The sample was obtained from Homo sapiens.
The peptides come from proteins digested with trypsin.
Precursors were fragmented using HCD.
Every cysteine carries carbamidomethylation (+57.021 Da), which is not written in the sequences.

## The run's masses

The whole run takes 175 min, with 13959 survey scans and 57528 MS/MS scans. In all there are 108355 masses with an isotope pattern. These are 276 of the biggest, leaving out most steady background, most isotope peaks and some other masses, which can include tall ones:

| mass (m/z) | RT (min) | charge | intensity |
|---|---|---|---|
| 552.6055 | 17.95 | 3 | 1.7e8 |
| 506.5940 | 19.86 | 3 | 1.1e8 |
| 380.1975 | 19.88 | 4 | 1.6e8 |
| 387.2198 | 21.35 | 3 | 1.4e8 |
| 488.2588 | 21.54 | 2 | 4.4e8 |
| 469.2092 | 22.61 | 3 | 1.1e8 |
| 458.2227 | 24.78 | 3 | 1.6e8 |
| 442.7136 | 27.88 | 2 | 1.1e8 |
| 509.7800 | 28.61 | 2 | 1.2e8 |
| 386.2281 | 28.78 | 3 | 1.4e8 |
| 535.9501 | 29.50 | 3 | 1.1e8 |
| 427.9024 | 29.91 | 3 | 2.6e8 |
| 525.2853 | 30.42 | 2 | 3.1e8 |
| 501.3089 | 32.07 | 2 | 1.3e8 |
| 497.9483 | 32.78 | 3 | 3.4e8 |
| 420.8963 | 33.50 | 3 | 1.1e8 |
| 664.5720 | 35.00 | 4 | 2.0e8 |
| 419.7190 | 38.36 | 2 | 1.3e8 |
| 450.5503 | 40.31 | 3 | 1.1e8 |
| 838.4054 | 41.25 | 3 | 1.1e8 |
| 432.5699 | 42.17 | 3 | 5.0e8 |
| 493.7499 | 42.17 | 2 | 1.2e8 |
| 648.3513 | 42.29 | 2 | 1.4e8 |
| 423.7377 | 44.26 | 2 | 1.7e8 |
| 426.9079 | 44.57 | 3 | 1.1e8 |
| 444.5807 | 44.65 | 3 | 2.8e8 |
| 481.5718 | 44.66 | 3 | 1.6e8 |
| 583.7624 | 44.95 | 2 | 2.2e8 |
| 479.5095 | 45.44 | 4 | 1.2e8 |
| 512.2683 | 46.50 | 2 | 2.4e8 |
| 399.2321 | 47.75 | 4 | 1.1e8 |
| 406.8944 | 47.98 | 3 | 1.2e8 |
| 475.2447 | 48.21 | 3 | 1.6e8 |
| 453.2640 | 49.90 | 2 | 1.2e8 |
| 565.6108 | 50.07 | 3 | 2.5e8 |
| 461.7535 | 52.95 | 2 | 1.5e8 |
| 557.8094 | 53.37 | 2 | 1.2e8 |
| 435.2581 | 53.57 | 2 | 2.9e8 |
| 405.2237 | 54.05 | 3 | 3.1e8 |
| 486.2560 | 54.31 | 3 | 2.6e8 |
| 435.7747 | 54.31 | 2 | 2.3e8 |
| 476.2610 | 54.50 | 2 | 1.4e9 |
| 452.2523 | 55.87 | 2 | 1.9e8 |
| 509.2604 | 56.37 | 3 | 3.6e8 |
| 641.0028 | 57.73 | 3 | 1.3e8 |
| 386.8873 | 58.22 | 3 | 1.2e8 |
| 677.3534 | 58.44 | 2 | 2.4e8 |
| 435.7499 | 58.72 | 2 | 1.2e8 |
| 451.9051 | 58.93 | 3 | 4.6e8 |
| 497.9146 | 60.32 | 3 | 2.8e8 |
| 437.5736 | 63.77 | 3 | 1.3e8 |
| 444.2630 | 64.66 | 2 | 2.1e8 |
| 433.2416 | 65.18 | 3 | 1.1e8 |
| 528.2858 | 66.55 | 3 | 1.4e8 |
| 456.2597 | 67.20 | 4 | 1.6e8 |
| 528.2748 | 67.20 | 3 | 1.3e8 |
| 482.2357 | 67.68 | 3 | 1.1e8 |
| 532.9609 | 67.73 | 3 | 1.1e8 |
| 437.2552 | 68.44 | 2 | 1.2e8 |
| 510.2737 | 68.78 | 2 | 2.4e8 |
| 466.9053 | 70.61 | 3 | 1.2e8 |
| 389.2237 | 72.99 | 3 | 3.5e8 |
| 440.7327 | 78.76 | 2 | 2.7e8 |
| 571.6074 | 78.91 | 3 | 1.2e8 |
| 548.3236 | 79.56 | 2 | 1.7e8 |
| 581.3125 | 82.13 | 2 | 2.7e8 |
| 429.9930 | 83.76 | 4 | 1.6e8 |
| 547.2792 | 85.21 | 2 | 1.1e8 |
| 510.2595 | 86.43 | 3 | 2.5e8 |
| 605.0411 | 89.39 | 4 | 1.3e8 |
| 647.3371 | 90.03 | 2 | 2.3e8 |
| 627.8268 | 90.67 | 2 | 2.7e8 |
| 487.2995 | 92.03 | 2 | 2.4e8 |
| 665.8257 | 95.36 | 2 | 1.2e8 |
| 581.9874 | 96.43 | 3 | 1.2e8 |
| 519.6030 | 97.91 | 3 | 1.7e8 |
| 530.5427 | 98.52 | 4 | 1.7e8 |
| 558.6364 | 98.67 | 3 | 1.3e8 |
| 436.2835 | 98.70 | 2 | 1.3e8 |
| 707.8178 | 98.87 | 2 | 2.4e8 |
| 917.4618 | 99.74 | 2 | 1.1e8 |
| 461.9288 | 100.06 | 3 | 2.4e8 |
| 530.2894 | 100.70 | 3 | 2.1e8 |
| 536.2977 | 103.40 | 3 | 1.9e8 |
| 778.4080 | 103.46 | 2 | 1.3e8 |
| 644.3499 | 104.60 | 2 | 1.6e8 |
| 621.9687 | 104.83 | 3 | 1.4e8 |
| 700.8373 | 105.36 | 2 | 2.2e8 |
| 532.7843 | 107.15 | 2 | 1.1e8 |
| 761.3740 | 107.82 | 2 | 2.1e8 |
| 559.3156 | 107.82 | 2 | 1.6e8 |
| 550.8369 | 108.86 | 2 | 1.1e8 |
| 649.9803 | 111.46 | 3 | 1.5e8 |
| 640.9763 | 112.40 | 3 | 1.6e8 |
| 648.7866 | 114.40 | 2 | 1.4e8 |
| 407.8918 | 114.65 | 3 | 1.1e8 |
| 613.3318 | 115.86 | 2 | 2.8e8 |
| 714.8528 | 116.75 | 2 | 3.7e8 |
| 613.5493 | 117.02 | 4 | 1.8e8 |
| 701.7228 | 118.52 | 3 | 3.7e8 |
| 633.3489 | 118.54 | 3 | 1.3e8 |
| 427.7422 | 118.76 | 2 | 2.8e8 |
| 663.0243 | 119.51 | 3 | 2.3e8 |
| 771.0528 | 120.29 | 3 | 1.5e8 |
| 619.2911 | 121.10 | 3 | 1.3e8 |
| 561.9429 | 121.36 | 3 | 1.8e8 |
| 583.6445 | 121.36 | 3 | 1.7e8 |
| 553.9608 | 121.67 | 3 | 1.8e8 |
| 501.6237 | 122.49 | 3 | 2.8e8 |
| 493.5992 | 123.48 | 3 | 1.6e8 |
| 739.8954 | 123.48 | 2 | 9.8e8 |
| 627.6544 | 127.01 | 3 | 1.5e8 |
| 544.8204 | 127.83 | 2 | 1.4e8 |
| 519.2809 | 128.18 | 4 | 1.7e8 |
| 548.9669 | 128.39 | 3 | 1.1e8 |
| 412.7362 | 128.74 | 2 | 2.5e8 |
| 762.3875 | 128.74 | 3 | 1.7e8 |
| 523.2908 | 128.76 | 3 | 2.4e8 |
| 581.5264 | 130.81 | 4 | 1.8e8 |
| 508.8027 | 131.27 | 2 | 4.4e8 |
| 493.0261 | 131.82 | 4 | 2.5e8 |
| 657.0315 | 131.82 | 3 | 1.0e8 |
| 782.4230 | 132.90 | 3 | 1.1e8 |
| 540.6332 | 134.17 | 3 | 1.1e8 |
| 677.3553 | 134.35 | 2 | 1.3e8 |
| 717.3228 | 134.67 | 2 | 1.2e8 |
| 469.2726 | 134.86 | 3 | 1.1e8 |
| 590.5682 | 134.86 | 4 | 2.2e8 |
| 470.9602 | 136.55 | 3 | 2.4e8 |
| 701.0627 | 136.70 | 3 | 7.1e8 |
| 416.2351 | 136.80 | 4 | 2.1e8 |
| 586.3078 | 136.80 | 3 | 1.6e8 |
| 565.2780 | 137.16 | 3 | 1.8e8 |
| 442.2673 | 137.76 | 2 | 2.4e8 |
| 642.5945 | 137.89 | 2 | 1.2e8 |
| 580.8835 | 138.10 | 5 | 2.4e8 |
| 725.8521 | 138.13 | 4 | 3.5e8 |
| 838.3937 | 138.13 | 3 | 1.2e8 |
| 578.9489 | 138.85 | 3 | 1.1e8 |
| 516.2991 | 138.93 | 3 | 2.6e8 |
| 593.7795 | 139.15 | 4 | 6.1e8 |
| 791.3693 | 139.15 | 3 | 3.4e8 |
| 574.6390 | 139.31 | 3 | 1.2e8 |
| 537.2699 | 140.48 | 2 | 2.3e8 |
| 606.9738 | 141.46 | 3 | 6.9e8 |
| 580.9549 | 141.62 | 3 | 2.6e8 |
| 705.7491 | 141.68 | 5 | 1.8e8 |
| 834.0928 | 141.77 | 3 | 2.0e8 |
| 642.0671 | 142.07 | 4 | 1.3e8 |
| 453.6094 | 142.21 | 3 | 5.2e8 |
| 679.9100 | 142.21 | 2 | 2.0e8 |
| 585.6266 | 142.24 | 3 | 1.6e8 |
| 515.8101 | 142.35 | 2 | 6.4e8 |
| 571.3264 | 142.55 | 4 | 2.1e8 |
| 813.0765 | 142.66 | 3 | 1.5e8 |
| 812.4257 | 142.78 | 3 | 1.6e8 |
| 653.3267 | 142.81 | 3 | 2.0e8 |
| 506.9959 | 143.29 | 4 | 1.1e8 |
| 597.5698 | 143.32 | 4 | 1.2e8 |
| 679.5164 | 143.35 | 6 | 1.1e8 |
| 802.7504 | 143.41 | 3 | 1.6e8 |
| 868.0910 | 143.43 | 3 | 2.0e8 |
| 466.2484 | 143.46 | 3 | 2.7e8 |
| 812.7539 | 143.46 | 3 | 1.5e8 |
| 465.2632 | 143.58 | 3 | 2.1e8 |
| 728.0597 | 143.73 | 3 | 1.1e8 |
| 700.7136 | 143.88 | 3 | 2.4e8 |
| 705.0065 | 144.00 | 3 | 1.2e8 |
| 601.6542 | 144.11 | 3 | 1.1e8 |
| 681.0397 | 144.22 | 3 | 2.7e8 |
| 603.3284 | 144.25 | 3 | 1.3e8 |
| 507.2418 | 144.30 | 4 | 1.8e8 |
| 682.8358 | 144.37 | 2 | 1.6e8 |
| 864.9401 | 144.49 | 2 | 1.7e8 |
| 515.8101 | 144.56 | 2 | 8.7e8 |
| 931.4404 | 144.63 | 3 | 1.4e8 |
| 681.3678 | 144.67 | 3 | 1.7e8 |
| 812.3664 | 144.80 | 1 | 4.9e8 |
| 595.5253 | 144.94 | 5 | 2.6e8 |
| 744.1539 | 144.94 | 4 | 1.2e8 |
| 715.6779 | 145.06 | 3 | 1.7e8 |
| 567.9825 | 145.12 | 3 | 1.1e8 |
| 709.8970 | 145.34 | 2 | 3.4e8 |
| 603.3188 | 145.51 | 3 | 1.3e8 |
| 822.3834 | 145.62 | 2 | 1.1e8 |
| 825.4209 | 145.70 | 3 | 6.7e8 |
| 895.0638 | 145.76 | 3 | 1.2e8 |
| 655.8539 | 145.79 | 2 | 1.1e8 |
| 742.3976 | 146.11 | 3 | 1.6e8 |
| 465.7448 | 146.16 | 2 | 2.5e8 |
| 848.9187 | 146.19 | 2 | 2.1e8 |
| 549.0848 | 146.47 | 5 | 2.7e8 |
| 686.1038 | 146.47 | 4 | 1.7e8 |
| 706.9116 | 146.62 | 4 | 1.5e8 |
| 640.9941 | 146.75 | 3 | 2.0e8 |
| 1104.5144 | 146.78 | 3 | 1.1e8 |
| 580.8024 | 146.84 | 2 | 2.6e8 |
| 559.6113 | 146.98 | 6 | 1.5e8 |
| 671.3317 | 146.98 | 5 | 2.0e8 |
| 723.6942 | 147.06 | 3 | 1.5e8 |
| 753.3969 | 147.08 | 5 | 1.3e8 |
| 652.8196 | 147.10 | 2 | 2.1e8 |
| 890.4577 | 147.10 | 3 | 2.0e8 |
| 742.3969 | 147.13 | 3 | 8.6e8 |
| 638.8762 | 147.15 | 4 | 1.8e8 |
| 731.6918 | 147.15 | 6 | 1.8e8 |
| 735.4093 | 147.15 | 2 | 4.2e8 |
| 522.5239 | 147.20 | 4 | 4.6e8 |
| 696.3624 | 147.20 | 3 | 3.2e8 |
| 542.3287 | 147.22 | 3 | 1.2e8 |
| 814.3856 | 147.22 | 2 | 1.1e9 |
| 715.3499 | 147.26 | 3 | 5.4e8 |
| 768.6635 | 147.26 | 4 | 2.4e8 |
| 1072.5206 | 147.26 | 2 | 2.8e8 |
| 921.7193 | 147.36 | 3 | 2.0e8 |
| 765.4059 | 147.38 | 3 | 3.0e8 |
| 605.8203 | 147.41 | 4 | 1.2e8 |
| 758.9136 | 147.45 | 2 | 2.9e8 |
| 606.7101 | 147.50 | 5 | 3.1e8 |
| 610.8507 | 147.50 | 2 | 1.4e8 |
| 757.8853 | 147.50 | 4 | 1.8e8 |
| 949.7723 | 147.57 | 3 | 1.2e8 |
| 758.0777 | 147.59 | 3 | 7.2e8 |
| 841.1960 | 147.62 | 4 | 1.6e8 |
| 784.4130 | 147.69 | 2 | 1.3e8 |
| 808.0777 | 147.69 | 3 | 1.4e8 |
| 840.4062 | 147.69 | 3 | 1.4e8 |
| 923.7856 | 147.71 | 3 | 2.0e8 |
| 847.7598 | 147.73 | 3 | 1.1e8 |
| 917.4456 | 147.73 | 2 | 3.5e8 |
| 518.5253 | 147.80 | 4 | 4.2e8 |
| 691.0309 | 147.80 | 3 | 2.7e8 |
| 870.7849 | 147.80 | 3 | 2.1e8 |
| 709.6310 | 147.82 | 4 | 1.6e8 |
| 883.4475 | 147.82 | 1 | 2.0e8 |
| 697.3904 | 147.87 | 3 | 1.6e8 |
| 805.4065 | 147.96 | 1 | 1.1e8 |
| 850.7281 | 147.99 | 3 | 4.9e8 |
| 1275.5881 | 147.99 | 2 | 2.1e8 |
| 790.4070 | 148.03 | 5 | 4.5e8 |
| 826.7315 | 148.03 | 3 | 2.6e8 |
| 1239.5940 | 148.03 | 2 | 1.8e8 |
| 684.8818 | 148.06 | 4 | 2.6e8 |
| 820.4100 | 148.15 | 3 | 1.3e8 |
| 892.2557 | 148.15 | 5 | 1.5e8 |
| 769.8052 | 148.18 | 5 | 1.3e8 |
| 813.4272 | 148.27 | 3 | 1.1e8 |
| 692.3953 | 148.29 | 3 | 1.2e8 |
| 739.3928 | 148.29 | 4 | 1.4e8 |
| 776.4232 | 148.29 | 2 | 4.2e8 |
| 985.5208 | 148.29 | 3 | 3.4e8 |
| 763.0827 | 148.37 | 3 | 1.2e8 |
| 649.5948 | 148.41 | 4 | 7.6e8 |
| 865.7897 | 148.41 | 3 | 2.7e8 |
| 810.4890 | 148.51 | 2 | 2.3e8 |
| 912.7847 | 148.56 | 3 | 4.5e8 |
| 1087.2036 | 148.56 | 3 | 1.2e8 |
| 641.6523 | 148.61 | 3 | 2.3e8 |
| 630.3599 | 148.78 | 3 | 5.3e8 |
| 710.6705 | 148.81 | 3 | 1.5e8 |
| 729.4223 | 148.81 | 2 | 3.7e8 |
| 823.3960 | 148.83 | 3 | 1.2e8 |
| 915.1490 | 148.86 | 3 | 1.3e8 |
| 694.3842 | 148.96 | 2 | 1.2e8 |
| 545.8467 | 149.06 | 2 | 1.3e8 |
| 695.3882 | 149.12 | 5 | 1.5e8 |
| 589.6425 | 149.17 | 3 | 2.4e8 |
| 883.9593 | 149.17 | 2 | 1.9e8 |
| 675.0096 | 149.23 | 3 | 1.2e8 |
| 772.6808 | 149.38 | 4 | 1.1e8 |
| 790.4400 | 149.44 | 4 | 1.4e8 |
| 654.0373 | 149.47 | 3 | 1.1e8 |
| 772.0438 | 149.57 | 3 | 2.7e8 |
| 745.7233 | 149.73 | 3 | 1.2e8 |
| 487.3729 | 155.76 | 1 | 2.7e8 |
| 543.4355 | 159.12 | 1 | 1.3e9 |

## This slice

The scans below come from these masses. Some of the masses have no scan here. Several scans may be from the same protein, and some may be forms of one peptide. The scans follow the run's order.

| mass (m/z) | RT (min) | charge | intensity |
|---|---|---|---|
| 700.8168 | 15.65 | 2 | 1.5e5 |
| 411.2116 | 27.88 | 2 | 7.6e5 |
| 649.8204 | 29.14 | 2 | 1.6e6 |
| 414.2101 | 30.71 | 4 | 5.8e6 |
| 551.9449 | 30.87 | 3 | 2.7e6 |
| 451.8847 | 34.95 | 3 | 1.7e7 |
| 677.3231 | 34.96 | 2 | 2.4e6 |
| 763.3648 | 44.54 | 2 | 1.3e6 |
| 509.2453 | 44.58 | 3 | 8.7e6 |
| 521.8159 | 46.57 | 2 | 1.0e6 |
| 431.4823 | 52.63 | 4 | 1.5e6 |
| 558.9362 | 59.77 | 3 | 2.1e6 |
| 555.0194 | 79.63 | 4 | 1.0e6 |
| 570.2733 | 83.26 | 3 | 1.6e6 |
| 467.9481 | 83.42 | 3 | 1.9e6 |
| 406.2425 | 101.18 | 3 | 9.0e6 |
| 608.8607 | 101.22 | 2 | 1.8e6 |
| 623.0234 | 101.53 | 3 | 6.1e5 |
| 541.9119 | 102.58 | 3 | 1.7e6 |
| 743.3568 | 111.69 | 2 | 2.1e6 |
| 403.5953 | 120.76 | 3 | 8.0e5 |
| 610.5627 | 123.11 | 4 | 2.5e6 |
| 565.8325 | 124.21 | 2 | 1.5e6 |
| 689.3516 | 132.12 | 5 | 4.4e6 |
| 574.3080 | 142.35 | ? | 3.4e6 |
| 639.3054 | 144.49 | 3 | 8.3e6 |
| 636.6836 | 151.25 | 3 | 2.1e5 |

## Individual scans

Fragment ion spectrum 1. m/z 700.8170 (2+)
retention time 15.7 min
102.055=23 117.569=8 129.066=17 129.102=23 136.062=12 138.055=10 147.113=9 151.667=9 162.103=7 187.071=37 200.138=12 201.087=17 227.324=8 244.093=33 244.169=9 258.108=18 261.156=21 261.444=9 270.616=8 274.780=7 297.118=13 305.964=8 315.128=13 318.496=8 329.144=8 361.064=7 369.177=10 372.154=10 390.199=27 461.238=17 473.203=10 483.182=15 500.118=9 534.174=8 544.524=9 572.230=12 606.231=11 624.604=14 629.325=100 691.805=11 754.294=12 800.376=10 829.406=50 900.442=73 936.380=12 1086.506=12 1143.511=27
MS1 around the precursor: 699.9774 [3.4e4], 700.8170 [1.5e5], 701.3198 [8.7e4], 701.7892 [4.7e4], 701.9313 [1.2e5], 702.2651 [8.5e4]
Leading candidate: AGEGGEAEAPAAEGGK [0.99]
Annotation: 102.06: Imm-E, 129.07: b(2), 129.10: y(1)-H2O, 147.11: y(1), 187.07: internal GE, 201.09: internal EA, 244.09: internal GEG, 258.11: b(3), 261.16: y(3), 297.12: b(4)-H2O, 315.13: b(4), 329.14: internal AAEG, 369.18: internal AEAP, 372.15: b(5), 390.20: y(4), 461.24: y(5), 483.18: b(6)-H2O, 572.23: b(7), 629.33: y(7), 691.81: precursor-H2O++, 754.29: b(9)-H2O, 829.41: y(9), 900.44: y(10), 1086.51: y(12)

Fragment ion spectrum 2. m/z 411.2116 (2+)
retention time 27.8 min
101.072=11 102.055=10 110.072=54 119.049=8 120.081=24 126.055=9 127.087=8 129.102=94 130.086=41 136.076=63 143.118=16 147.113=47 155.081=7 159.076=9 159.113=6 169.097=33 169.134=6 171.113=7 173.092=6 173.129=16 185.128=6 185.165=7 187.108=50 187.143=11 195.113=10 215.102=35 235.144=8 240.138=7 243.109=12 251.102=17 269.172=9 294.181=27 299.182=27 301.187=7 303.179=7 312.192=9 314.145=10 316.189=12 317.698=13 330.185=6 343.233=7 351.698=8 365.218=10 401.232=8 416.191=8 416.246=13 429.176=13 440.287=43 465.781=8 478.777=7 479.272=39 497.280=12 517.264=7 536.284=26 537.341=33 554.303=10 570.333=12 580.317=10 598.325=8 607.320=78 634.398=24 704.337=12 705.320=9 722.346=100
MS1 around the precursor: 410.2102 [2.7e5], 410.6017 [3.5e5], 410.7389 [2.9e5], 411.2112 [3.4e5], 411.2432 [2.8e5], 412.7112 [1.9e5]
Leading candidate: VDAGNAFK [0.99]
Annotation: 120.08: Imm-F, 129.10: y(1)-H2O, 130.09: y(1)-NH3, 147.11: y(1), 187.11: a(2), 215.10: b(2), 243.11: internal AGN, 294.18: y(2), 314.15: internal AGNA, 365.22: y(3), 536.28: y(5), 607.32: y(6), 704.34: y(7)-H2O, 705.32: y(7)-NH3, 722.35: y(7)

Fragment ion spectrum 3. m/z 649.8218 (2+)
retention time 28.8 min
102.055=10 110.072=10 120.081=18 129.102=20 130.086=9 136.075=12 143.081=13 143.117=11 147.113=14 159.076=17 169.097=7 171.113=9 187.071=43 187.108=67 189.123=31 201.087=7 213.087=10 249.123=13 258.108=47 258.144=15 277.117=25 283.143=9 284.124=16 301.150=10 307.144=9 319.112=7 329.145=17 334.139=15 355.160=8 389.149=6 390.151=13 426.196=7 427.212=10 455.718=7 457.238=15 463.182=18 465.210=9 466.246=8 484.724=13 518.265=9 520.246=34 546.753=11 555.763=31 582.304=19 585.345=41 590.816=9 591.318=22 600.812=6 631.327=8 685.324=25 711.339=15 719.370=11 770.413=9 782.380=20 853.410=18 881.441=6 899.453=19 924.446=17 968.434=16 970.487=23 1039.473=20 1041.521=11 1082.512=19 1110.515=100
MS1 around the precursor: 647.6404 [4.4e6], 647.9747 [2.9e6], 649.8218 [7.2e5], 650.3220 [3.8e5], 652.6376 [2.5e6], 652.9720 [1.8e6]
Leading candidate: GEAAAERPGEAAVA [0.99]
Annotation: 102.06: Imm-E, 143.08: internal AA, 159.08: a(2), 171.11: y(2)-H2O, 187.07: b(2), 189.12: y(2), 201.09: internal EA, 258.11: b(3), 284.12: internal PGE, 301.15: a(4), 329.15: b(4), 355.16: internal PGEA, 426.20: internal PGEAA, 484.72: b(10)++, 520.25: b(11)++, 546.75: b(12)-H2O++, 555.76: b(12)++, 685.32: b(7), 770.41: y(8), 782.38: b(8), 881.44: y(9)-H2O, 899.45: y(9), 968.43: b(10), 970.49: y(10), 1039.47: b(11), 1041.52: y(11), 1110.52: b(12)

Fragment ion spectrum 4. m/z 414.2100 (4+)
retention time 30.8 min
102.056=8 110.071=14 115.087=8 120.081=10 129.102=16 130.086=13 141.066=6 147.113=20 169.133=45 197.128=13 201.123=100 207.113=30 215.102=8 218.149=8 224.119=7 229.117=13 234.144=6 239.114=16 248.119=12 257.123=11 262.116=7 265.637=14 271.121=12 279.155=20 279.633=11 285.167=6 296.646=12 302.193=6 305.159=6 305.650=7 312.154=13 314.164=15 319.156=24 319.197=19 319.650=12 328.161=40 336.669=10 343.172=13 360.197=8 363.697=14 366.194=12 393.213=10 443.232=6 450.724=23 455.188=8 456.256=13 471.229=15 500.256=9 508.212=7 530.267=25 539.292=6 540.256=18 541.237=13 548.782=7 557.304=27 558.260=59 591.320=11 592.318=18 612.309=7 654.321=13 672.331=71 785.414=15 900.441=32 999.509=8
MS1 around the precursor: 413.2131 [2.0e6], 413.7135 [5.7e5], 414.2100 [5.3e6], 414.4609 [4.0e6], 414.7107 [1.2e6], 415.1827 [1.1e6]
Leading candidate: GERQSPVDIDTHTAK [0.99]
Annotation: 102.06: Imm-E, 110.07: Imm-H, 129.10: y(1)-H2O, 130.09: y(1)-NH3, 147.11: y(1), 169.13: internal PV-CO, 197.13: internal PV, 201.12: y(2)-NH3, 215.10: internal VD, 218.15: y(2), 229.12: internal DI, 239.11: internal TH, 271.12: b(5)-NH3++, 279.16: y(5)++, 279.63: b(5)++, 285.17: internal RQ, 312.15: internal PVD, 319.16: b(6)-H2O++, 319.20: y(3), 319.65: b(6)-NH3++, 328.16: b(6)++, 336.67: y(6)++, 343.17: b(3), 366.19: y(10)+++, 393.21: y(7)++, 443.23: a(4), 450.72: y(8)++, 455.19: internal DTHT, 456.26: y(4), 471.23: b(4), 500.26: y(9)++, 530.27: a(5), 539.29: y(5)-H2O, 540.26: b(5)-H2O, 541.24: b(5)-NH3, 548.78: y(10)++, 557.30: y(5), 558.26: b(5), 654.32: y(6)-H2O, 672.33: y(6), 785.41: y(7), 900.44: y(8), 999.51: y(9)

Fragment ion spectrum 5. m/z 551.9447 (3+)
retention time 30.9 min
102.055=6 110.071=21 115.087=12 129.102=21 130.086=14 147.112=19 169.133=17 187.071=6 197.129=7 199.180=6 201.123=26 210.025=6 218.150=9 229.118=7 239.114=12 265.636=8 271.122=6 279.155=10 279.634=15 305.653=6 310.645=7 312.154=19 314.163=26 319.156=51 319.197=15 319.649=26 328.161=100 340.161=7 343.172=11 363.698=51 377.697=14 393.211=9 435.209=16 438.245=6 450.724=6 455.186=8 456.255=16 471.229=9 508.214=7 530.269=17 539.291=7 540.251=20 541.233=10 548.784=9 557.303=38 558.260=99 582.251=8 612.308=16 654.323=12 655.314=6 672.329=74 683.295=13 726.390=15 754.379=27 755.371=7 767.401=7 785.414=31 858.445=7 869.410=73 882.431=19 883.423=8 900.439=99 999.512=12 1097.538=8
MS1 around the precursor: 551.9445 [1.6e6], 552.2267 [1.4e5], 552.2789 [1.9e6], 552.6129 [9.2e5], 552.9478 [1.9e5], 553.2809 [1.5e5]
The same neutral mass as scan 4, in a different charge state and at about the same time. Recurring here: that scan's y(5)++, y(6), y(7), y(7)++, y(8), y(8)++, y(9) and y(10)++.
Leading candidate: GERQSPVDIDTHTAK [0.99]
Annotation: 102.06: Imm-E, 110.07: Imm-H, 129.10: y(1)-H2O, 130.09: y(1)-NH3, 147.11: y(1), 169.13: internal PV-CO, 187.07: b(2), 197.13: internal PV, 201.12: y(2)-NH3, 218.15: y(2), 229.12: internal DI, 239.11: internal TH, 271.12: b(5)-NH3++, 279.16: y(5)++, 279.63: b(5)++, 312.15: internal PVD, 319.16: b(6)-H2O++, 319.20: y(3), 319.65: b(6)-NH3++, 328.16: b(6)++, 340.16: internal THT, 343.17: b(3), 377.70: b(7)++, 393.21: y(7)++, 435.21: b(8)++, 438.25: y(4)-H2O, 450.72: y(8)++, 455.19: internal DTHT, 456.26: y(4), 471.23: b(4), 530.27: a(5), 539.29: y(5)-H2O, 540.25: b(5)-H2O, 541.23: b(5)-NH3, 548.78: y(10)++, 557.30: y(5), 558.26: b(5), 654.32: y(6)-H2O, 655.31: b(6), 672.33: y(6), 726.39: a(7), 754.38: b(7), 767.40: y(7)-H2O, 785.41: y(7), 869.41: b(8), 882.43: y(8)-H2O, 900.44: y(8), 999.51: y(9)

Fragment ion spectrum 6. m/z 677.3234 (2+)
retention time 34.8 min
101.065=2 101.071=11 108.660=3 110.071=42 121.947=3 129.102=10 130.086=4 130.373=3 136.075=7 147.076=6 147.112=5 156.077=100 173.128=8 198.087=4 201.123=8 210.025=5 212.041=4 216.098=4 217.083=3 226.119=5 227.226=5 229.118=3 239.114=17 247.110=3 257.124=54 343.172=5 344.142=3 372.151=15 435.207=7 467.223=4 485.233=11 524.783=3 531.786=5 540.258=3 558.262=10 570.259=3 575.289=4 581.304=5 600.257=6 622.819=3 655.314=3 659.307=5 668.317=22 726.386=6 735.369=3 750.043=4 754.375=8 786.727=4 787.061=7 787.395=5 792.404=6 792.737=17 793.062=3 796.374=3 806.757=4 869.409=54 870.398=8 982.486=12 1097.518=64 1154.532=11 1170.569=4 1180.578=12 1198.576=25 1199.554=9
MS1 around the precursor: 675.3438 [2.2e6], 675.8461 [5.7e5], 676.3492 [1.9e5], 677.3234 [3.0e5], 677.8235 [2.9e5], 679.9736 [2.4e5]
Against scan 4, the neutral mass is about 300.18 Da lighter. Shared peaks include scan 4's b(3) and b(5). Moved by the same mass: that scan's y(4) to 156.08 (y(1) here), y(5) to 257.12 (y(2) here), y(6) to 372.15 (y(3) here), y(7) to 485.23 (y(4) here), y(8) to 600.26 (y(5) here).
Leading candidate: GERQSPVDIDTH [0.99]
Annotation: 101.07: Imm-Q, 110.07: Imm-H, 156.08: y(1), 198.09: internal QS-H2O, 201.12: internal DI-CO, 216.10: internal QS, 217.08: internal DT, 229.12: internal DI, 239.11: y(2)-H2O, 257.12: y(2), 343.17: b(3), 344.14: internal DID, 372.15: y(3), 435.21: b(8)++, 467.22: y(4)-H2O, 485.23: y(4), 558.26: b(5), 575.29: y(10)-H2O++, 600.26: y(5), 655.31: b(6), 668.32: precursor-H2O++, 726.39: a(7), 754.38: b(7), 796.37: y(7), 869.41: b(8), 982.49: b(9), 1097.52: b(10), 1170.57: a(11), 1198.58: b(11)

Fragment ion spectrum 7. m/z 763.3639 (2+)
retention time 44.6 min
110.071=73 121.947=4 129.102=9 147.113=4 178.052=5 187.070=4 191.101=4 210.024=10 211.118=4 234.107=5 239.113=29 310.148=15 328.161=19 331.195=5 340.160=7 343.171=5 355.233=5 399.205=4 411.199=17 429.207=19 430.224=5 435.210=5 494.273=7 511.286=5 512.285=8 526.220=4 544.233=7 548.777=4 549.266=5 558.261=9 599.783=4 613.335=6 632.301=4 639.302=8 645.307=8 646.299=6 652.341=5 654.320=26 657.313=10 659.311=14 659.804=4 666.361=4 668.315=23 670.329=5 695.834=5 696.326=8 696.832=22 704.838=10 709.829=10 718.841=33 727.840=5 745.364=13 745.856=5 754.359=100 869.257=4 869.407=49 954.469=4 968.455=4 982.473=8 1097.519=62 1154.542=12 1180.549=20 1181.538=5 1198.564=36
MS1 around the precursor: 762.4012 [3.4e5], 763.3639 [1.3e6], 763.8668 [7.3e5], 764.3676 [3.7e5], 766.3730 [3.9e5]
Relative to scan 4, the neutral mass is about 128.10 Da lighter. Recurring here: scan 4's b(3) and b(5). Moved by the same mass: scan 4's y(3) to 191.10 (y(2) here), y(4) to 328.16 (y(3) here), y(5) to 429.21 (y(4) here), y(6) to 544.23 (y(5) here), y(7) to 657.31 (y(6) here).
Leading candidate: GERQSPVDIDTHTA [0.99]
Annotation: 110.07: Imm-H, 187.07: b(2), 191.10: y(2), 211.12: internal TH-CO, 239.11: internal TH, 310.15: y(3)-H2O, 328.16: y(3), 340.16: internal THT, 343.17: b(3), 411.20: y(4)-H2O, 429.21: y(4), 435.21: b(8)++, 526.22: y(5)-H2O, 544.23: y(5), 549.27: b(10)++, 558.26: b(5), 599.78: b(11)++, 639.30: y(6)-H2O, 657.31: y(6), 659.31: b(12)-H2O++, 659.80: b(12)-NH3++, 668.32: b(12)++, 670.33: y(12)++, 709.83: b(13)-H2O++, 718.84: b(13)++, 754.36: precursor-H2O++, 869.41: b(8), 968.46: y(9), 1097.52: b(10), 1180.55: b(11)-H2O, 1181.54: b(11)-NH3, 1198.56: b(11)

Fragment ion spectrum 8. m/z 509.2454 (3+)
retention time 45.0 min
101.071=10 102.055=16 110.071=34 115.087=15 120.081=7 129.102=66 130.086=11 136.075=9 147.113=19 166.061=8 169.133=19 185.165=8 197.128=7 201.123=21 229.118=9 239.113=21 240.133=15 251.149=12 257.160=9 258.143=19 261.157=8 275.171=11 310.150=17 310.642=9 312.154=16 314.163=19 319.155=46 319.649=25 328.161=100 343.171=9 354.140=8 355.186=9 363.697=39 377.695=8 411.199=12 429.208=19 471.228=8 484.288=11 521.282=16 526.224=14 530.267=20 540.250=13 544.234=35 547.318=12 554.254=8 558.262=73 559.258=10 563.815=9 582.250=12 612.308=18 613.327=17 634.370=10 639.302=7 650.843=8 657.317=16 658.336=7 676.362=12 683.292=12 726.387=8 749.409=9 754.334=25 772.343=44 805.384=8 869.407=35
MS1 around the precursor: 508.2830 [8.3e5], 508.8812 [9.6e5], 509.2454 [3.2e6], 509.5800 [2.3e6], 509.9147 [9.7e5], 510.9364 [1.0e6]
Same neutral mass as scan 7, in a different charge state and at about the same time. Recurring here: that scan's b(3), b(5), b(8), y(3), y(4), y(5) and y(6).
Leading candidate: GERQSPVDIDTHTA [0.99]
Annotation: 101.07: Imm-Q, 102.06: Imm-E, 110.07: Imm-H, 169.13: internal PV-CO, 197.13: internal PV, 201.12: internal DI-CO, 229.12: internal DI, 239.11: internal TH, 310.15: y(3)-H2O, 312.15: internal PVD, 319.16: b(6)-H2O++, 319.65: b(6)-NH3++, 328.16: y(3), 343.17: b(3), 354.14: internal DTH, 377.70: b(7)++, 411.20: y(4)-H2O, 429.21: y(4), 471.23: b(4), 526.22: y(5)-H2O, 530.27: a(5), 540.25: b(5)-H2O, 544.23: y(5), 558.26: b(5), 639.30: y(6)-H2O, 657.32: y(6), 754.33: y(7)-H2O, 772.34: y(7), 869.41: b(8)

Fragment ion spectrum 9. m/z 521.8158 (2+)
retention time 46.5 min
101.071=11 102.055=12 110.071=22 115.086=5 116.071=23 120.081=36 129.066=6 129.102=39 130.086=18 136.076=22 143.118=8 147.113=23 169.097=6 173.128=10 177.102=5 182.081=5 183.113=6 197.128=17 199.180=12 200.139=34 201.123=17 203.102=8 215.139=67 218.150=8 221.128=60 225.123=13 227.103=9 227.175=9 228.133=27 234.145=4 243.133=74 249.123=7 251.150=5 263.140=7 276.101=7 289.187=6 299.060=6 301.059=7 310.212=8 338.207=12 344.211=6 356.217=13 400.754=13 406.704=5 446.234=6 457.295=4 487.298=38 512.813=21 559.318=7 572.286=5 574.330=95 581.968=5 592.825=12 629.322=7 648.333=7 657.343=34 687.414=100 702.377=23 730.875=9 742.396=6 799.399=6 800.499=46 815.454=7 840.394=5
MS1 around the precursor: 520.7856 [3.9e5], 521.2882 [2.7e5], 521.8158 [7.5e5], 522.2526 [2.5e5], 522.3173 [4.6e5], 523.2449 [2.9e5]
Leading candidate: ELILSPRSK [0.99]
Annotation: 102.06: a(1), 129.10: y(1)-H2O, 130.09: y(1)-NH3, 147.11: y(1), 173.13: internal LS-CO, 183.11: internal LS-H2O, 199.18: internal LI-CO, 201.12: internal LS, 215.14: a(2), 225.12: b(2)-H2O, 227.18: internal LI, 234.15: y(2), 243.13: b(2), 338.21: b(3)-H2O, 344.21: y(6)++, 356.22: b(3), 400.75: y(7)++, 457.30: y(8)++, 487.30: y(4), 512.81: precursor-H2O++, 574.33: y(5), 687.41: y(6), 800.50: y(7)

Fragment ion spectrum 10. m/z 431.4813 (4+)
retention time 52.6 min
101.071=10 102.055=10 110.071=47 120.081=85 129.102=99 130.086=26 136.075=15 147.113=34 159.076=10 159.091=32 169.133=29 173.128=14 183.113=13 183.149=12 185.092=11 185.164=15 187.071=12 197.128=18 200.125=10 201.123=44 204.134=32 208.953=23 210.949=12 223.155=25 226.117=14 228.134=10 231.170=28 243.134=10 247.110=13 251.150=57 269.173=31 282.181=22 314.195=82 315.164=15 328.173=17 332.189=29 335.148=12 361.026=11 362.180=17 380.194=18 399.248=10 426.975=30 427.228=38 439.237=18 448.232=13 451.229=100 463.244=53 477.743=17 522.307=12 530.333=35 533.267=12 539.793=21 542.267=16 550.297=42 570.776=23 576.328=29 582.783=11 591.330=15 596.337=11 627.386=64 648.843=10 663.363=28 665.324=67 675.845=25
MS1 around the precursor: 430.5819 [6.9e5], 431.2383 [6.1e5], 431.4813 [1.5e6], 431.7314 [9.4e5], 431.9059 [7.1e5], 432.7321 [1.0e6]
Leading candidate: NRGVN(deam)GSHRGQIIWK [0.50]
Annotation: 101.07: Imm-Q, 110.07: Imm-H, 129.10: y(1)-H2O, 130.09: y(1)-NH3, 147.11: y(1), 159.09: Imm-W, 328.17: b(3), 335.15: b(7)-NH3++, 427.23: precursor-NH3++++, 542.27: b(5), 582.78: b(11)++, 591.33: y(10)++, 648.84: y(11)++

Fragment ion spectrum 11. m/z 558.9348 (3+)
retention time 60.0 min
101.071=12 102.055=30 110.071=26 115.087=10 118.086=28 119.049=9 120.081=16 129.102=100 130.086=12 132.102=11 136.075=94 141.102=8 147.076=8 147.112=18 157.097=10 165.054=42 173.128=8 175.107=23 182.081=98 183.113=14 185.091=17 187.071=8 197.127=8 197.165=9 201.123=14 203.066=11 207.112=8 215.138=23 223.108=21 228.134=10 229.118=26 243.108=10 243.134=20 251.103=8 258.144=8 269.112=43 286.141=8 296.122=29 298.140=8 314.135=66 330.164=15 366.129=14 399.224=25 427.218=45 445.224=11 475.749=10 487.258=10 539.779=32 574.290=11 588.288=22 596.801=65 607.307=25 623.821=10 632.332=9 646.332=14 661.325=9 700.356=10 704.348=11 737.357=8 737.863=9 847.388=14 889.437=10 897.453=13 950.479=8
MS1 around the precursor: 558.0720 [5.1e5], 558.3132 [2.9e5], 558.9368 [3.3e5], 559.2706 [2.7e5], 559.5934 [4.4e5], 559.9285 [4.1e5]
Leading candidate: KLLEAHEEQNVDSY [0.90]
Annotation: 101.07: Imm-Q, 102.06: Imm-E, 110.07: Imm-H, 136.08: Imm-Y, 182.08: y(1), 251.10: y(2)-H2O, 269.11: y(2), 366.13: y(3)-H2O, 475.75: b(8)++, 539.78: b(9)++, 588.29: b(10)-NH3++, 596.80: b(10)++, 646.33: b(11)++

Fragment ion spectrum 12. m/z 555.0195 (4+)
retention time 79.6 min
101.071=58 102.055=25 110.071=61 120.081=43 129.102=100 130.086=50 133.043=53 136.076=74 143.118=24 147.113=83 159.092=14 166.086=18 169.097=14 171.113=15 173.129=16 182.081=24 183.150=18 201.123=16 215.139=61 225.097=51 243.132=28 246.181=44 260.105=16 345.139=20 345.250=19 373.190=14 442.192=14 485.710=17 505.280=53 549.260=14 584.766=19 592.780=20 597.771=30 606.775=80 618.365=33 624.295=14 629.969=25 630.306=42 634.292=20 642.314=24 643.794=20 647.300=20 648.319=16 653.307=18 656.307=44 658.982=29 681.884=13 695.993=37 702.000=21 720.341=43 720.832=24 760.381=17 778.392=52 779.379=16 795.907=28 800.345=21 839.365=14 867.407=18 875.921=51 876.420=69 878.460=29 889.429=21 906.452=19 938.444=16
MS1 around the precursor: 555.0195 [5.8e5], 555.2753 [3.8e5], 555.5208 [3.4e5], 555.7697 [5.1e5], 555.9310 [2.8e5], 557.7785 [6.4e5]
Leading candidate: LESHCAAARDTVQCLCVVK [0.99]
Annotation: 101.07: Imm-Q, 102.06: Imm-E, 110.07: Imm-H, 129.10: y(1)-H2O, 130.09: y(1)-NH3, 133.04: Imm-C(cam), 147.11: y(1), 173.13: y(3)++, 201.12: internal TV, 215.14: a(2), 225.10: internal SH, 243.13: b(2), 246.18: y(2), 260.11: internal CV, 345.25: y(3), 373.19: internal LCV, 505.28: y(4), 597.77: b(11)-H2O++, 606.78: b(11)++, 618.37: y(5), 629.97: y(16)+++, 630.31: y(16)+++ M+1, 647.30: b(12)-H2O++, 656.31: b(12)++, 658.98: y(17)+++, 702.00: y(18)+++, 720.34: b(13)++, 760.38: y(13)++, 778.39: y(6), 795.91: y(14)++, 800.35: b(14)++, 867.41: y(15)-NH3++, 875.92: y(15)++, 876.42: y(15)++ M+1, 889.43: y(7)-NH3, 906.45: y(7)

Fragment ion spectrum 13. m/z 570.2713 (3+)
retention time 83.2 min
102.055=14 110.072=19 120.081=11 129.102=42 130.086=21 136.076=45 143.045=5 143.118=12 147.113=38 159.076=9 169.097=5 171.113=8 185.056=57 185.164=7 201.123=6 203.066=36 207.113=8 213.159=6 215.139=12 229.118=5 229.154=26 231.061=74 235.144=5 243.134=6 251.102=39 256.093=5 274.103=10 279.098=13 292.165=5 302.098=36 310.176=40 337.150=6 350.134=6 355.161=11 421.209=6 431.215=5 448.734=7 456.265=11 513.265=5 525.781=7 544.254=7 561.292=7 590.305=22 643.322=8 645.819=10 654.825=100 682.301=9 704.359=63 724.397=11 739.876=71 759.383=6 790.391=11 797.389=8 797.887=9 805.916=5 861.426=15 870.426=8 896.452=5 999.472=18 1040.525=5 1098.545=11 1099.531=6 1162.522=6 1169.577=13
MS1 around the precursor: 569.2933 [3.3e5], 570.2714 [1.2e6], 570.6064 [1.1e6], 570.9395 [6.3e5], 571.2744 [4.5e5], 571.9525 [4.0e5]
Leading candidate: DDAVEERVINEEYK [0.99]
Annotation: 102.06: Imm-E, 129.10: y(1)-H2O, 130.09: y(1)-NH3, 136.08: Imm-Y, 143.12: internal AV-CO, 147.11: y(1), 171.11: internal AV, 185.16: internal VI-CO, 201.12: internal VE-CO, 203.07: a(2), 213.16: internal VI, 229.12: internal VE, 231.06: b(2), 274.10: a(3), 292.17: y(2)-H2O, 302.10: b(3), 310.18: y(2), 421.21: y(3)-H2O, 525.78: y(8)++, 590.31: y(9)++, 645.82: y(10)-H2O++, 654.83: y(10)++, 682.30: y(5), 704.36: y(11)++, 739.88: y(12)++, 797.39: y(13)++, 797.89: y(13)++ M+1

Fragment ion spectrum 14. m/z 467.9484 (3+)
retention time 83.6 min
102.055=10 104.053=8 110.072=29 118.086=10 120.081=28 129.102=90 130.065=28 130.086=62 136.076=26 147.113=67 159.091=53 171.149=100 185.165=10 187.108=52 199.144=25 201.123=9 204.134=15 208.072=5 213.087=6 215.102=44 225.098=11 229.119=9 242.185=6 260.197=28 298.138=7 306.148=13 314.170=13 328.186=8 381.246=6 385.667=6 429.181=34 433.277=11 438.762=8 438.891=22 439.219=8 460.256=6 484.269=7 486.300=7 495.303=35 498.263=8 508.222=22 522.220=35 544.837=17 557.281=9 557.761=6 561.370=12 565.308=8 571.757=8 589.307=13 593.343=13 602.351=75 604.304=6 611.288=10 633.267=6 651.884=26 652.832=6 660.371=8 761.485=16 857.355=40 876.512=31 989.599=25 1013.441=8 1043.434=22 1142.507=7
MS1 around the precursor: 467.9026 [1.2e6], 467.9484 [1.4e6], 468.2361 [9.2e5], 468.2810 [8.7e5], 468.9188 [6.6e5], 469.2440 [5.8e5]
Leading candidate: VVDVLDSIKTKGK [0.99]
Annotation: 129.10: y(1)-H2O, 130.09: y(1)-NH3, 147.11: y(1), 171.15: a(2), 187.11: y(2)-NH3, 199.14: b(2), 201.12: internal SI, 204.13: y(2), 215.10: internal VD, 229.12: internal LD, 242.19: internal IK, 314.17: b(3), 328.19: internal DVL, 381.25: y(7)++, 433.28: y(4), 438.76: y(8)++, 486.30: y(9)-H2O++, 495.30: y(9)++, 544.84: y(10)++, 561.37: y(5), 593.34: y(11)-H2O++, 602.35: y(11)++, 651.88: y(12)++, 761.49: y(7), 876.51: y(8), 989.60: y(9)

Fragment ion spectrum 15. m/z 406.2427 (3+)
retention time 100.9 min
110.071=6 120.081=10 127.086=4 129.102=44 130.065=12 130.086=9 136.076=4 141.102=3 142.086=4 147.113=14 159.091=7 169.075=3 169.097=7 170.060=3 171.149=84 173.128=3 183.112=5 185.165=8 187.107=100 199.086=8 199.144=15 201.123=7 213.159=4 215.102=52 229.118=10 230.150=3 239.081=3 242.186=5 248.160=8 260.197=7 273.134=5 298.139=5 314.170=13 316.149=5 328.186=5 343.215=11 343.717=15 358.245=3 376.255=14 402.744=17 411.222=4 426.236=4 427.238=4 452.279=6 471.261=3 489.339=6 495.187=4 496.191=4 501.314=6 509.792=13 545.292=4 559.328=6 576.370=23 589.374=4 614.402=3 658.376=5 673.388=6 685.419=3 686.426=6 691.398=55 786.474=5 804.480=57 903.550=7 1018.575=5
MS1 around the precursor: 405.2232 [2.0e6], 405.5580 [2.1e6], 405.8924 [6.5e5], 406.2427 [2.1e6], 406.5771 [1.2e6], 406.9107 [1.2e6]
Against scan 14, this peptide measures about 185.12 Da lighter. Recurring here: that scan's b(2), b(3) and y(1). Moved by the same mass: scan 14's y(4) to 248.16 (y(2) here), y(5) to 376.26 (y(3) here), y(7) to 576.37 (y(5) here), y(8) to 691.40 (y(6) here), y(9) to 804.48 (y(7) here).
Leading candidate: VVDVLDSIKTK [0.99]
Annotation: 129.10: y(1)-H2O, 130.09: y(1)-NH3, 147.11: y(1), 171.15: a(2), 173.13: internal SI-CO, 183.11: internal SI-H2O, 185.17: internal VL-CO, 187.11: internal VD-CO, 199.14: b(2), 201.12: internal SI, 213.16: internal VL, 215.10: internal VD, 229.12: internal LD, 230.15: y(2)-H2O, 242.19: internal IK, 248.16: y(2), 298.14: internal LDS-H2O, 314.17: b(3), 316.15: internal LDS, 328.19: internal DVL, 358.25: y(3)-H2O, 376.26: y(3), 402.74: y(7)++, 452.28: y(8)++, 489.34: y(4), 509.79: y(9)++, 559.33: y(10)++, 576.37: y(5), 673.39: y(6)-H2O, 691.40: y(6), 786.47: y(7)-H2O, 804.48: y(7), 903.55: y(8), 1018.58: y(9)

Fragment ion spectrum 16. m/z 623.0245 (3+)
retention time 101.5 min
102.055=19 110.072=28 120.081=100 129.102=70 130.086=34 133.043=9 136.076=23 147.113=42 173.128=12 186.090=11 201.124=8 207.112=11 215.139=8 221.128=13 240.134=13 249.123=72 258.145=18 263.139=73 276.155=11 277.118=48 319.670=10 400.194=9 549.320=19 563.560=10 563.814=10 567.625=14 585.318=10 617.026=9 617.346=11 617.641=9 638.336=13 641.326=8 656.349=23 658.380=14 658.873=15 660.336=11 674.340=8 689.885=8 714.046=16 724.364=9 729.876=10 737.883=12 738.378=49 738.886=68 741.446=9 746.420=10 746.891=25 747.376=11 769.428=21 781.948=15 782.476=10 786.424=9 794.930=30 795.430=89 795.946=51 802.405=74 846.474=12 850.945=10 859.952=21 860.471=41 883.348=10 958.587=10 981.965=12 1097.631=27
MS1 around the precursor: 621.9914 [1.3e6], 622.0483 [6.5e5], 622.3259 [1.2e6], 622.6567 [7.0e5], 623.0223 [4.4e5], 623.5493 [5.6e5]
Leading candidate: RQGNLSLPLNRELVEK with an M+1 precursor [0.90]
Annotation: 102.06: Imm-E, 129.10: y(1)-H2O, 130.09: y(1)-NH3, 147.11: y(1), 258.15: y(2)-H2O, 276.16: y(2), 319.67: b(6)-H2O++, 400.19: internal NRE, 549.32: y(9)++, 617.03: precursor-NH3+++, 617.35: y(5), 638.34: b(6)-H2O, 656.35: b(6), 689.89: b(12)++, 746.42: b(13)++, 769.43: b(7), 795.95: b(14)++, 846.47: y(15)-H2O++, 860.47: b(15)++, 1097.63: y(9)

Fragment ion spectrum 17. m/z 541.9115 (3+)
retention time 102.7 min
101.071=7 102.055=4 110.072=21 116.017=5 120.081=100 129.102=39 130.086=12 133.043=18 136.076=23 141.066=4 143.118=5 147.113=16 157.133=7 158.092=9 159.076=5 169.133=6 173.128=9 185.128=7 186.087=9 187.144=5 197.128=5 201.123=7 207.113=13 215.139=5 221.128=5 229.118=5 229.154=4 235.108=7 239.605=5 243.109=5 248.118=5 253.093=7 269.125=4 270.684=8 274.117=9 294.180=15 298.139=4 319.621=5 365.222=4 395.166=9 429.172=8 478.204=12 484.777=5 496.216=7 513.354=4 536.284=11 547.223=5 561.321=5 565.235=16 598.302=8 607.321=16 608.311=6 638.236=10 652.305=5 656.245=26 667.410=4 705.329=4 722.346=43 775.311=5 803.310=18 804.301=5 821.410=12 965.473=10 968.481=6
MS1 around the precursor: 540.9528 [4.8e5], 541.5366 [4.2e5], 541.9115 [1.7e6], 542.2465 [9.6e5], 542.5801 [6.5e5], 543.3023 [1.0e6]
Relative to scan 2, this peptide measures about 802.30 Da heavier. Shared peaks include scan 2's y(1), y(2), y(3), y(5), y(6) and y(7).
Leading candidate: HDAATCFVDAGNAFK [0.99]
Annotation: 110.07: Imm-H, 120.08: Imm-F, 129.10: y(1)-H2O, 130.09: y(1)-NH3, 133.04: Imm-C(cam), 147.11: y(1), 158.09: internal NA-CO, 186.09: internal NA, 239.61: b(5)-H2O++, 243.11: internal AGN, 253.09: b(2), 294.18: y(2), 319.62: b(6)-H2O++, 365.22: y(3), 395.17: b(4), 478.20: b(5)-H2O, 496.22: b(5), 536.28: y(5), 607.32: y(6), 638.24: b(6)-H2O, 656.25: b(6), 705.33: y(7)-NH3, 722.35: y(7), 803.31: b(7), 821.41: y(8), 968.48: y(9)

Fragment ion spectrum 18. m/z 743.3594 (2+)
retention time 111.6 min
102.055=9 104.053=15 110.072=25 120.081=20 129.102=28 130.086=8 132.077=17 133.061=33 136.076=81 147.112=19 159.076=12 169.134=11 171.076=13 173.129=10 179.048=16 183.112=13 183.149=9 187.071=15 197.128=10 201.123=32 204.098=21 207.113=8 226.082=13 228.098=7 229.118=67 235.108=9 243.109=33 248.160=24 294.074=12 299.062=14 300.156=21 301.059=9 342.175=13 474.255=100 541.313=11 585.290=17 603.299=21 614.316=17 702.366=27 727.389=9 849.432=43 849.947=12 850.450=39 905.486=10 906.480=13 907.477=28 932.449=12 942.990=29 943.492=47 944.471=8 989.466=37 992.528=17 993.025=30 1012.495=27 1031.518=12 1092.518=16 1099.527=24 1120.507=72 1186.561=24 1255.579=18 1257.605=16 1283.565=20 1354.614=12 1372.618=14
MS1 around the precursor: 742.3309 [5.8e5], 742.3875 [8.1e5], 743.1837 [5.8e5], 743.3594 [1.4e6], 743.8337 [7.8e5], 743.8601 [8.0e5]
Leading candidate: IDASSYFVEPETK [0.99]
Annotation: 102.06: Imm-E, 120.08: Imm-F, 129.10: y(1)-H2O, 130.09: y(1)-NH3, 136.08: Imm-Y, 147.11: y(1), 159.08: internal AS, 187.07: internal DA, 201.12: a(2), 229.12: b(2), 248.16: y(2), 300.16: b(3), 474.26: y(4), 585.29: y(5)-H2O, 603.30: y(5), 702.37: y(6), 849.43: y(7), 1012.50: y(8), 1099.53: y(9), 1186.56: y(10), 1257.61: y(11), 1354.61: y(12)-H2O, 1372.62: y(12)

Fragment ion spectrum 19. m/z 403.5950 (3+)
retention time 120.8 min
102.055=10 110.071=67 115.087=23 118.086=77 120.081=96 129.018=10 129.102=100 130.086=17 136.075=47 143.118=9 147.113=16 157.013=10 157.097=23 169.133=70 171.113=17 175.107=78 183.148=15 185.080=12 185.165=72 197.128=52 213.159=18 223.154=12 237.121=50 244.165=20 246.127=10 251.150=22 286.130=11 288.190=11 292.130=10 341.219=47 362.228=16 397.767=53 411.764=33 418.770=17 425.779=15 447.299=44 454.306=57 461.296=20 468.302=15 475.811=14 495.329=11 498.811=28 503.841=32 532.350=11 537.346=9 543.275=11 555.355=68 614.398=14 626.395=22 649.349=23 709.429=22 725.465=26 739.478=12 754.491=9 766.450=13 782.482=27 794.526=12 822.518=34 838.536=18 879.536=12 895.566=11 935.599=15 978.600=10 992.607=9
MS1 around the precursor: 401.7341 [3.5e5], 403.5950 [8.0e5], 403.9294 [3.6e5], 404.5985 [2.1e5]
Leading candidate: VLDRLKPVIGV [0.99]
Annotation: 118.09: y(1), 157.10: y(2)-H2O, 175.11: y(2), 185.17: a(2), 213.16: b(2), 288.19: y(3), 411.76: b(7)++, 461.30: b(8)++, 498.81: y(9)++, 537.35: b(10)-H2O++, 555.36: y(10)++, 725.47: b(6), 794.53: a(7), 822.52: b(7), 978.60: y(9)-H2O

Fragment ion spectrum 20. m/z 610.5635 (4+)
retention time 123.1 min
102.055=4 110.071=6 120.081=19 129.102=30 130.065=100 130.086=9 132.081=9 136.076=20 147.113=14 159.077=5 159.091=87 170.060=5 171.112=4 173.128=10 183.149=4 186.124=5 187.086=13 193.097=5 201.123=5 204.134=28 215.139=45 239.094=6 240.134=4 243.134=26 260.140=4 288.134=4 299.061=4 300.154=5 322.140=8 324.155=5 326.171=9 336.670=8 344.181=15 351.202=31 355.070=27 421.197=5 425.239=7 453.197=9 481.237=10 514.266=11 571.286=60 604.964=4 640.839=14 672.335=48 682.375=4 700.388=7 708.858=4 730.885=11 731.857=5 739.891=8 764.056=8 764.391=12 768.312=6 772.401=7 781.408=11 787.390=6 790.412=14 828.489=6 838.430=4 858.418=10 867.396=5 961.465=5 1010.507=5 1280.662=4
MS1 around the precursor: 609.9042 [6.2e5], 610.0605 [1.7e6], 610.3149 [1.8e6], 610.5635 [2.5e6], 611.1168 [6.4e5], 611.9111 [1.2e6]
Leading candidate: LETVKEKPPEEPTTWTGYFGK with an M+2 precursor [0.99]
Annotation: 102.06: Imm-E, 120.08: Imm-F, 129.10: y(1)-H2O, 130.09: y(1)-NH3, 136.08: Imm-Y, 147.11: y(1), 159.08: internal TG, 159.09: Imm-W, 173.13: internal TV-CO, 186.12: y(2)-H2O, 201.12: internal TV, 204.13: y(2), 215.14: a(2), 243.13: b(2), 260.14: internal TW-CO, 288.13: internal TW, 300.15: internal PTT, 322.14: internal TGY, 324.16: internal PPE, 326.17: b(3)-H2O, 336.67: y(6)++, 344.18: b(3), 351.20: y(3), 421.20: y(7)-NH3++, 425.24: b(4)-H2O, 453.20: internal PPEE, 514.27: y(4), 571.29: y(5), 640.84: b(11)++, 672.34: y(6), 682.38: b(6)-H2O, 700.39: b(6), 730.89: b(13)-H2O++, 739.89: b(13)++, 781.41: b(14)-H2O++, 790.41: b(14)++, 828.49: b(7), 858.42: y(7), 1280.66: b(11)

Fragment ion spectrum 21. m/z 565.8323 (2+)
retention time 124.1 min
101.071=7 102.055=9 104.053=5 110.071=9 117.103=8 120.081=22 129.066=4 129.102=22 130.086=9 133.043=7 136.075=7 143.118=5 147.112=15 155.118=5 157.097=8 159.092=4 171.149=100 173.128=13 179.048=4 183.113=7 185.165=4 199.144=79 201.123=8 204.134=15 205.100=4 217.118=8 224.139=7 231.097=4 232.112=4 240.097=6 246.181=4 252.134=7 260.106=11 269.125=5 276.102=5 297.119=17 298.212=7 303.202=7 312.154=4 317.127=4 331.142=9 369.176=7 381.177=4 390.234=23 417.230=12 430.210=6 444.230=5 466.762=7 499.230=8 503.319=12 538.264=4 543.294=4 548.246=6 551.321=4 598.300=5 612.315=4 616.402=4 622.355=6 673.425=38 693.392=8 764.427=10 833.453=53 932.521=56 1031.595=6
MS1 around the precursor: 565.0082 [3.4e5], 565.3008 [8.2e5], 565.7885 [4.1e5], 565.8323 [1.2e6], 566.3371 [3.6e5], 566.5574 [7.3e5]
Leading candidate: VVVCGLLSVGK [0.99]
Annotation: 129.10: y(1)-H2O, 130.09: y(1)-NH3, 133.04: Imm-C(cam), 147.11: y(1), 157.10: internal VG, 171.15: a(2), 173.13: internal LS-CO, 183.11: internal LS-H2O, 199.14: b(2), 201.12: internal LS, 204.13: y(2), 232.11: internal VC-CO, 260.11: internal VC, 298.21: b(3), 303.20: y(3), 317.13: internal VCG, 331.14: internal CGL, 390.23: y(4), 417.23: y(8)++, 430.21: internal VCGL, 444.23: internal CGLL, 466.76: y(9)++, 503.32: y(5), 616.40: y(6), 673.43: y(7), 833.45: y(8), 932.52: y(9), 1031.60: y(10)

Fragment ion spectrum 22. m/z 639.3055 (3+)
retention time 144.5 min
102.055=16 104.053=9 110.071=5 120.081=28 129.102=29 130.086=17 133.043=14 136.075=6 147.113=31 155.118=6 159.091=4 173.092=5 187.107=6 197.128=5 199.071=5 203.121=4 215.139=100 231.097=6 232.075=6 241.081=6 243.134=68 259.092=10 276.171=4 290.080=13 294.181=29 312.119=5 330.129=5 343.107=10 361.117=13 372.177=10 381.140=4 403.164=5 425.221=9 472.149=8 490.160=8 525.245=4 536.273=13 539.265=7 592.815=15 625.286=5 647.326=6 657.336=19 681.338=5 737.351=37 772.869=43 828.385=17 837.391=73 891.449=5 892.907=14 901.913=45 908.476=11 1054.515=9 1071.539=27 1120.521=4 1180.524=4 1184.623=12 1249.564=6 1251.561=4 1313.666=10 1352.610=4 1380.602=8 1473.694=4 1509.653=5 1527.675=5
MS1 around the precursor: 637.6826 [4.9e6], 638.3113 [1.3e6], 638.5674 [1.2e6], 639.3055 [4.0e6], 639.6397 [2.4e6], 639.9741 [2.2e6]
Leading candidate: IEEACEIYARAANMFK [0.99]
Annotation: 102.06: Imm-E, 104.05: Imm-M, 120.08: Imm-F, 129.10: y(1)-H2O, 130.09: y(1)-NH3, 133.04: Imm-C(cam), 136.08: Imm-Y, 147.11: y(1), 215.14: a(2), 231.10: internal EE-CO, 232.08: internal AC, 241.08: internal EE-H2O, 243.13: b(2), 259.09: internal EE, 276.17: y(2)-H2O, 290.08: internal CE, 294.18: y(2), 312.12: internal EEA-H2O, 330.13: internal EEA, 343.11: internal EAC-H2O, 361.12: internal EAC, 372.18: b(3), 403.16: internal CEI, 425.22: y(3), 490.16: internal EEAC, 536.27: y(9)++, 539.27: y(4), 592.82: y(10)++, 657.34: y(11)++, 681.34: y(6), 737.35: y(12)++, 772.87: y(13)++, 828.39: y(14)-H2O++, 837.39: y(14)++, 891.45: y(8)-NH3, 892.91: y(15)-H2O++, 901.91: y(15)++, 908.48: y(8), 1054.52: y(9)-NH3, 1071.54: y(9), 1184.62: y(10), 1313.67: y(11), 1473.69: y(12)

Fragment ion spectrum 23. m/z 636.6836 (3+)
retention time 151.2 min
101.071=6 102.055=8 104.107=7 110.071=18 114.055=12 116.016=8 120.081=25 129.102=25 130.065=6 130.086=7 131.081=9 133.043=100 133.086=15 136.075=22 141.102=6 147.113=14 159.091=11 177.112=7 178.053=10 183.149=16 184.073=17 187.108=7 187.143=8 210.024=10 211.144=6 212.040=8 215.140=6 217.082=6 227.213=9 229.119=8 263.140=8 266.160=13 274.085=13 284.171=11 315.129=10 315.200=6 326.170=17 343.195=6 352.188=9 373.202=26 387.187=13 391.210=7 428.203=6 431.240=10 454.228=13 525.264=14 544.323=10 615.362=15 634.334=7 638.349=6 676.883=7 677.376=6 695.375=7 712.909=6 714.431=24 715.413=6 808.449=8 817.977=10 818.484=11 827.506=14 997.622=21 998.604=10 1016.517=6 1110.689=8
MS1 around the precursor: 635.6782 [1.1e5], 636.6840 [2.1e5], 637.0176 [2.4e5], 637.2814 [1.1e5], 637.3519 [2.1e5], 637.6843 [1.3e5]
Leading candidate: (ac)-ACPLDQAIGLLVAIFHK [0.99]
Annotation: 101.07: Imm-Q, 110.07: Imm-H, 114.06: b(1), 120.08: Imm-F, 129.10: y(1)-H2O, 130.09: y(1)-NH3, 133.04: Imm-C(cam), 147.11: y(1), 266.16: y(2)-H2O, 274.09: b(2), 284.17: y(2), 315.13: internal DQA, 326.17: internal PLD, 431.24: y(3), 454.23: internal PLDQ, 525.26: internal PLDQA, 544.32: y(4), 615.36: y(5), 638.35: internal PLDQAI, 712.91: y(13)++, 714.43: y(6), 817.98: y(15)++, 818.48: y(15)++ M+1, 827.51: y(7), 997.62: y(9), 1110.69: y(10)

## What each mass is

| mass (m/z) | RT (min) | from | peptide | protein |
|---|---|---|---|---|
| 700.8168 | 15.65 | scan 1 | AGEGGEAEAPAAEGGK | MARCKS |
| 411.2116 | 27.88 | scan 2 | VDAGNAFK | NAPA |
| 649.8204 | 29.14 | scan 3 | GEAAAERPGEAAVA | MARCKS |
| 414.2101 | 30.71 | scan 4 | GERQSPVDIDTHTAK | CA2 |
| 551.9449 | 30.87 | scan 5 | GERQSPVDIDTHTAK | CA2 |
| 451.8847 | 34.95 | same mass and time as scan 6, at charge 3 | GERQSPVDIDTH | CA2 |
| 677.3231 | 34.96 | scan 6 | GERQSPVDIDTH | CA2 |
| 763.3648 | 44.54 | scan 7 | GERQSPVDIDTHTA | CA2 |
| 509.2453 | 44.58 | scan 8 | GERQSPVDIDTHTA | CA2 |
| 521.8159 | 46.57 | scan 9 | ELILSPRSK | STMN1 |
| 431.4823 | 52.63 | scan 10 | NRGVN(deam)GSHRGQIIWK (uncertain) | HECW1, if the peptide is right |
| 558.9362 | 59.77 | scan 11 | KLLEAHEEQNVDSY | NAPA |
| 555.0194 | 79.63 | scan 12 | LESHCAAARDTVQCLCVVK | MAG (or a close relative) |
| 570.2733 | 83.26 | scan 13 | DDAVEERVINEEYK | RBBP4 |
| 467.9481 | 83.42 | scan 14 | VVDVLDSIKTKGK | CA2 |
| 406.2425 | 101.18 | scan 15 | VVDVLDSIKTK | CA2 |
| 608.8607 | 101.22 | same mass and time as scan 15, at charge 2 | VVDVLDSIKTK | CA2 |
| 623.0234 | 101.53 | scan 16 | RQGNLSLPLNRELVEK with an M+1 precursor | NADK2 |
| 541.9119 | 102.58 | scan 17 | HDAATCFVDAGNAFK | NAPA |
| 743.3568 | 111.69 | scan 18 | IDASSYFVEPETK | HECW1 |
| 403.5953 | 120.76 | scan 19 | VLDRLKPVIGV | NADK2 |
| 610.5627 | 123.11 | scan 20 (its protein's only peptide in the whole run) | LETVKEKPPEEPTTWTGYFGK with an M+2 precursor | WIPI2 (rests on one peptide) |
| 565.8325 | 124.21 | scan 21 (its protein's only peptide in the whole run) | VVVCGLLSVGK | NKIRAS1 (rests on one peptide) |
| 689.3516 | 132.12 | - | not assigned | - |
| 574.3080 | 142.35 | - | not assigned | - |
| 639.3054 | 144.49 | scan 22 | IEEACEIYARAANMFK | NAPA |
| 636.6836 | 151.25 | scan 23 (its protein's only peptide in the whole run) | (ac)-ACPLDQAIGLLVAIFHK | S100A6 (rests on one peptide) |

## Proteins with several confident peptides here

- Scans 1 and 3: 2 peptides of Myristoylated alanine-rich C-kinase substrate (MARCKS, P29966). These scans cover residues 12-25 and 178-193 of its 332 residues.
- Scans 2, 11, 17 and 22: 4 peptides of Alpha-soluble NSF attachment protein (NAPA, P54920). These scans cover residues 38-53, 79-93 and 246-259 of its 295 residues.
- Scans 4, 5, 6, 7, 8, 14 and 15: 5 peptides of Carbonic anhydrase 2 (CA2, P00918). These scans cover residues 25-39 and 159-171 of its 260 residues.
- Scans 16 and 19: 2 peptides of NAD kinase 2, mitochondrial (NADK2, Q4G0N4). These scans cover residues 171-181 and 340-355 of its 442 residues.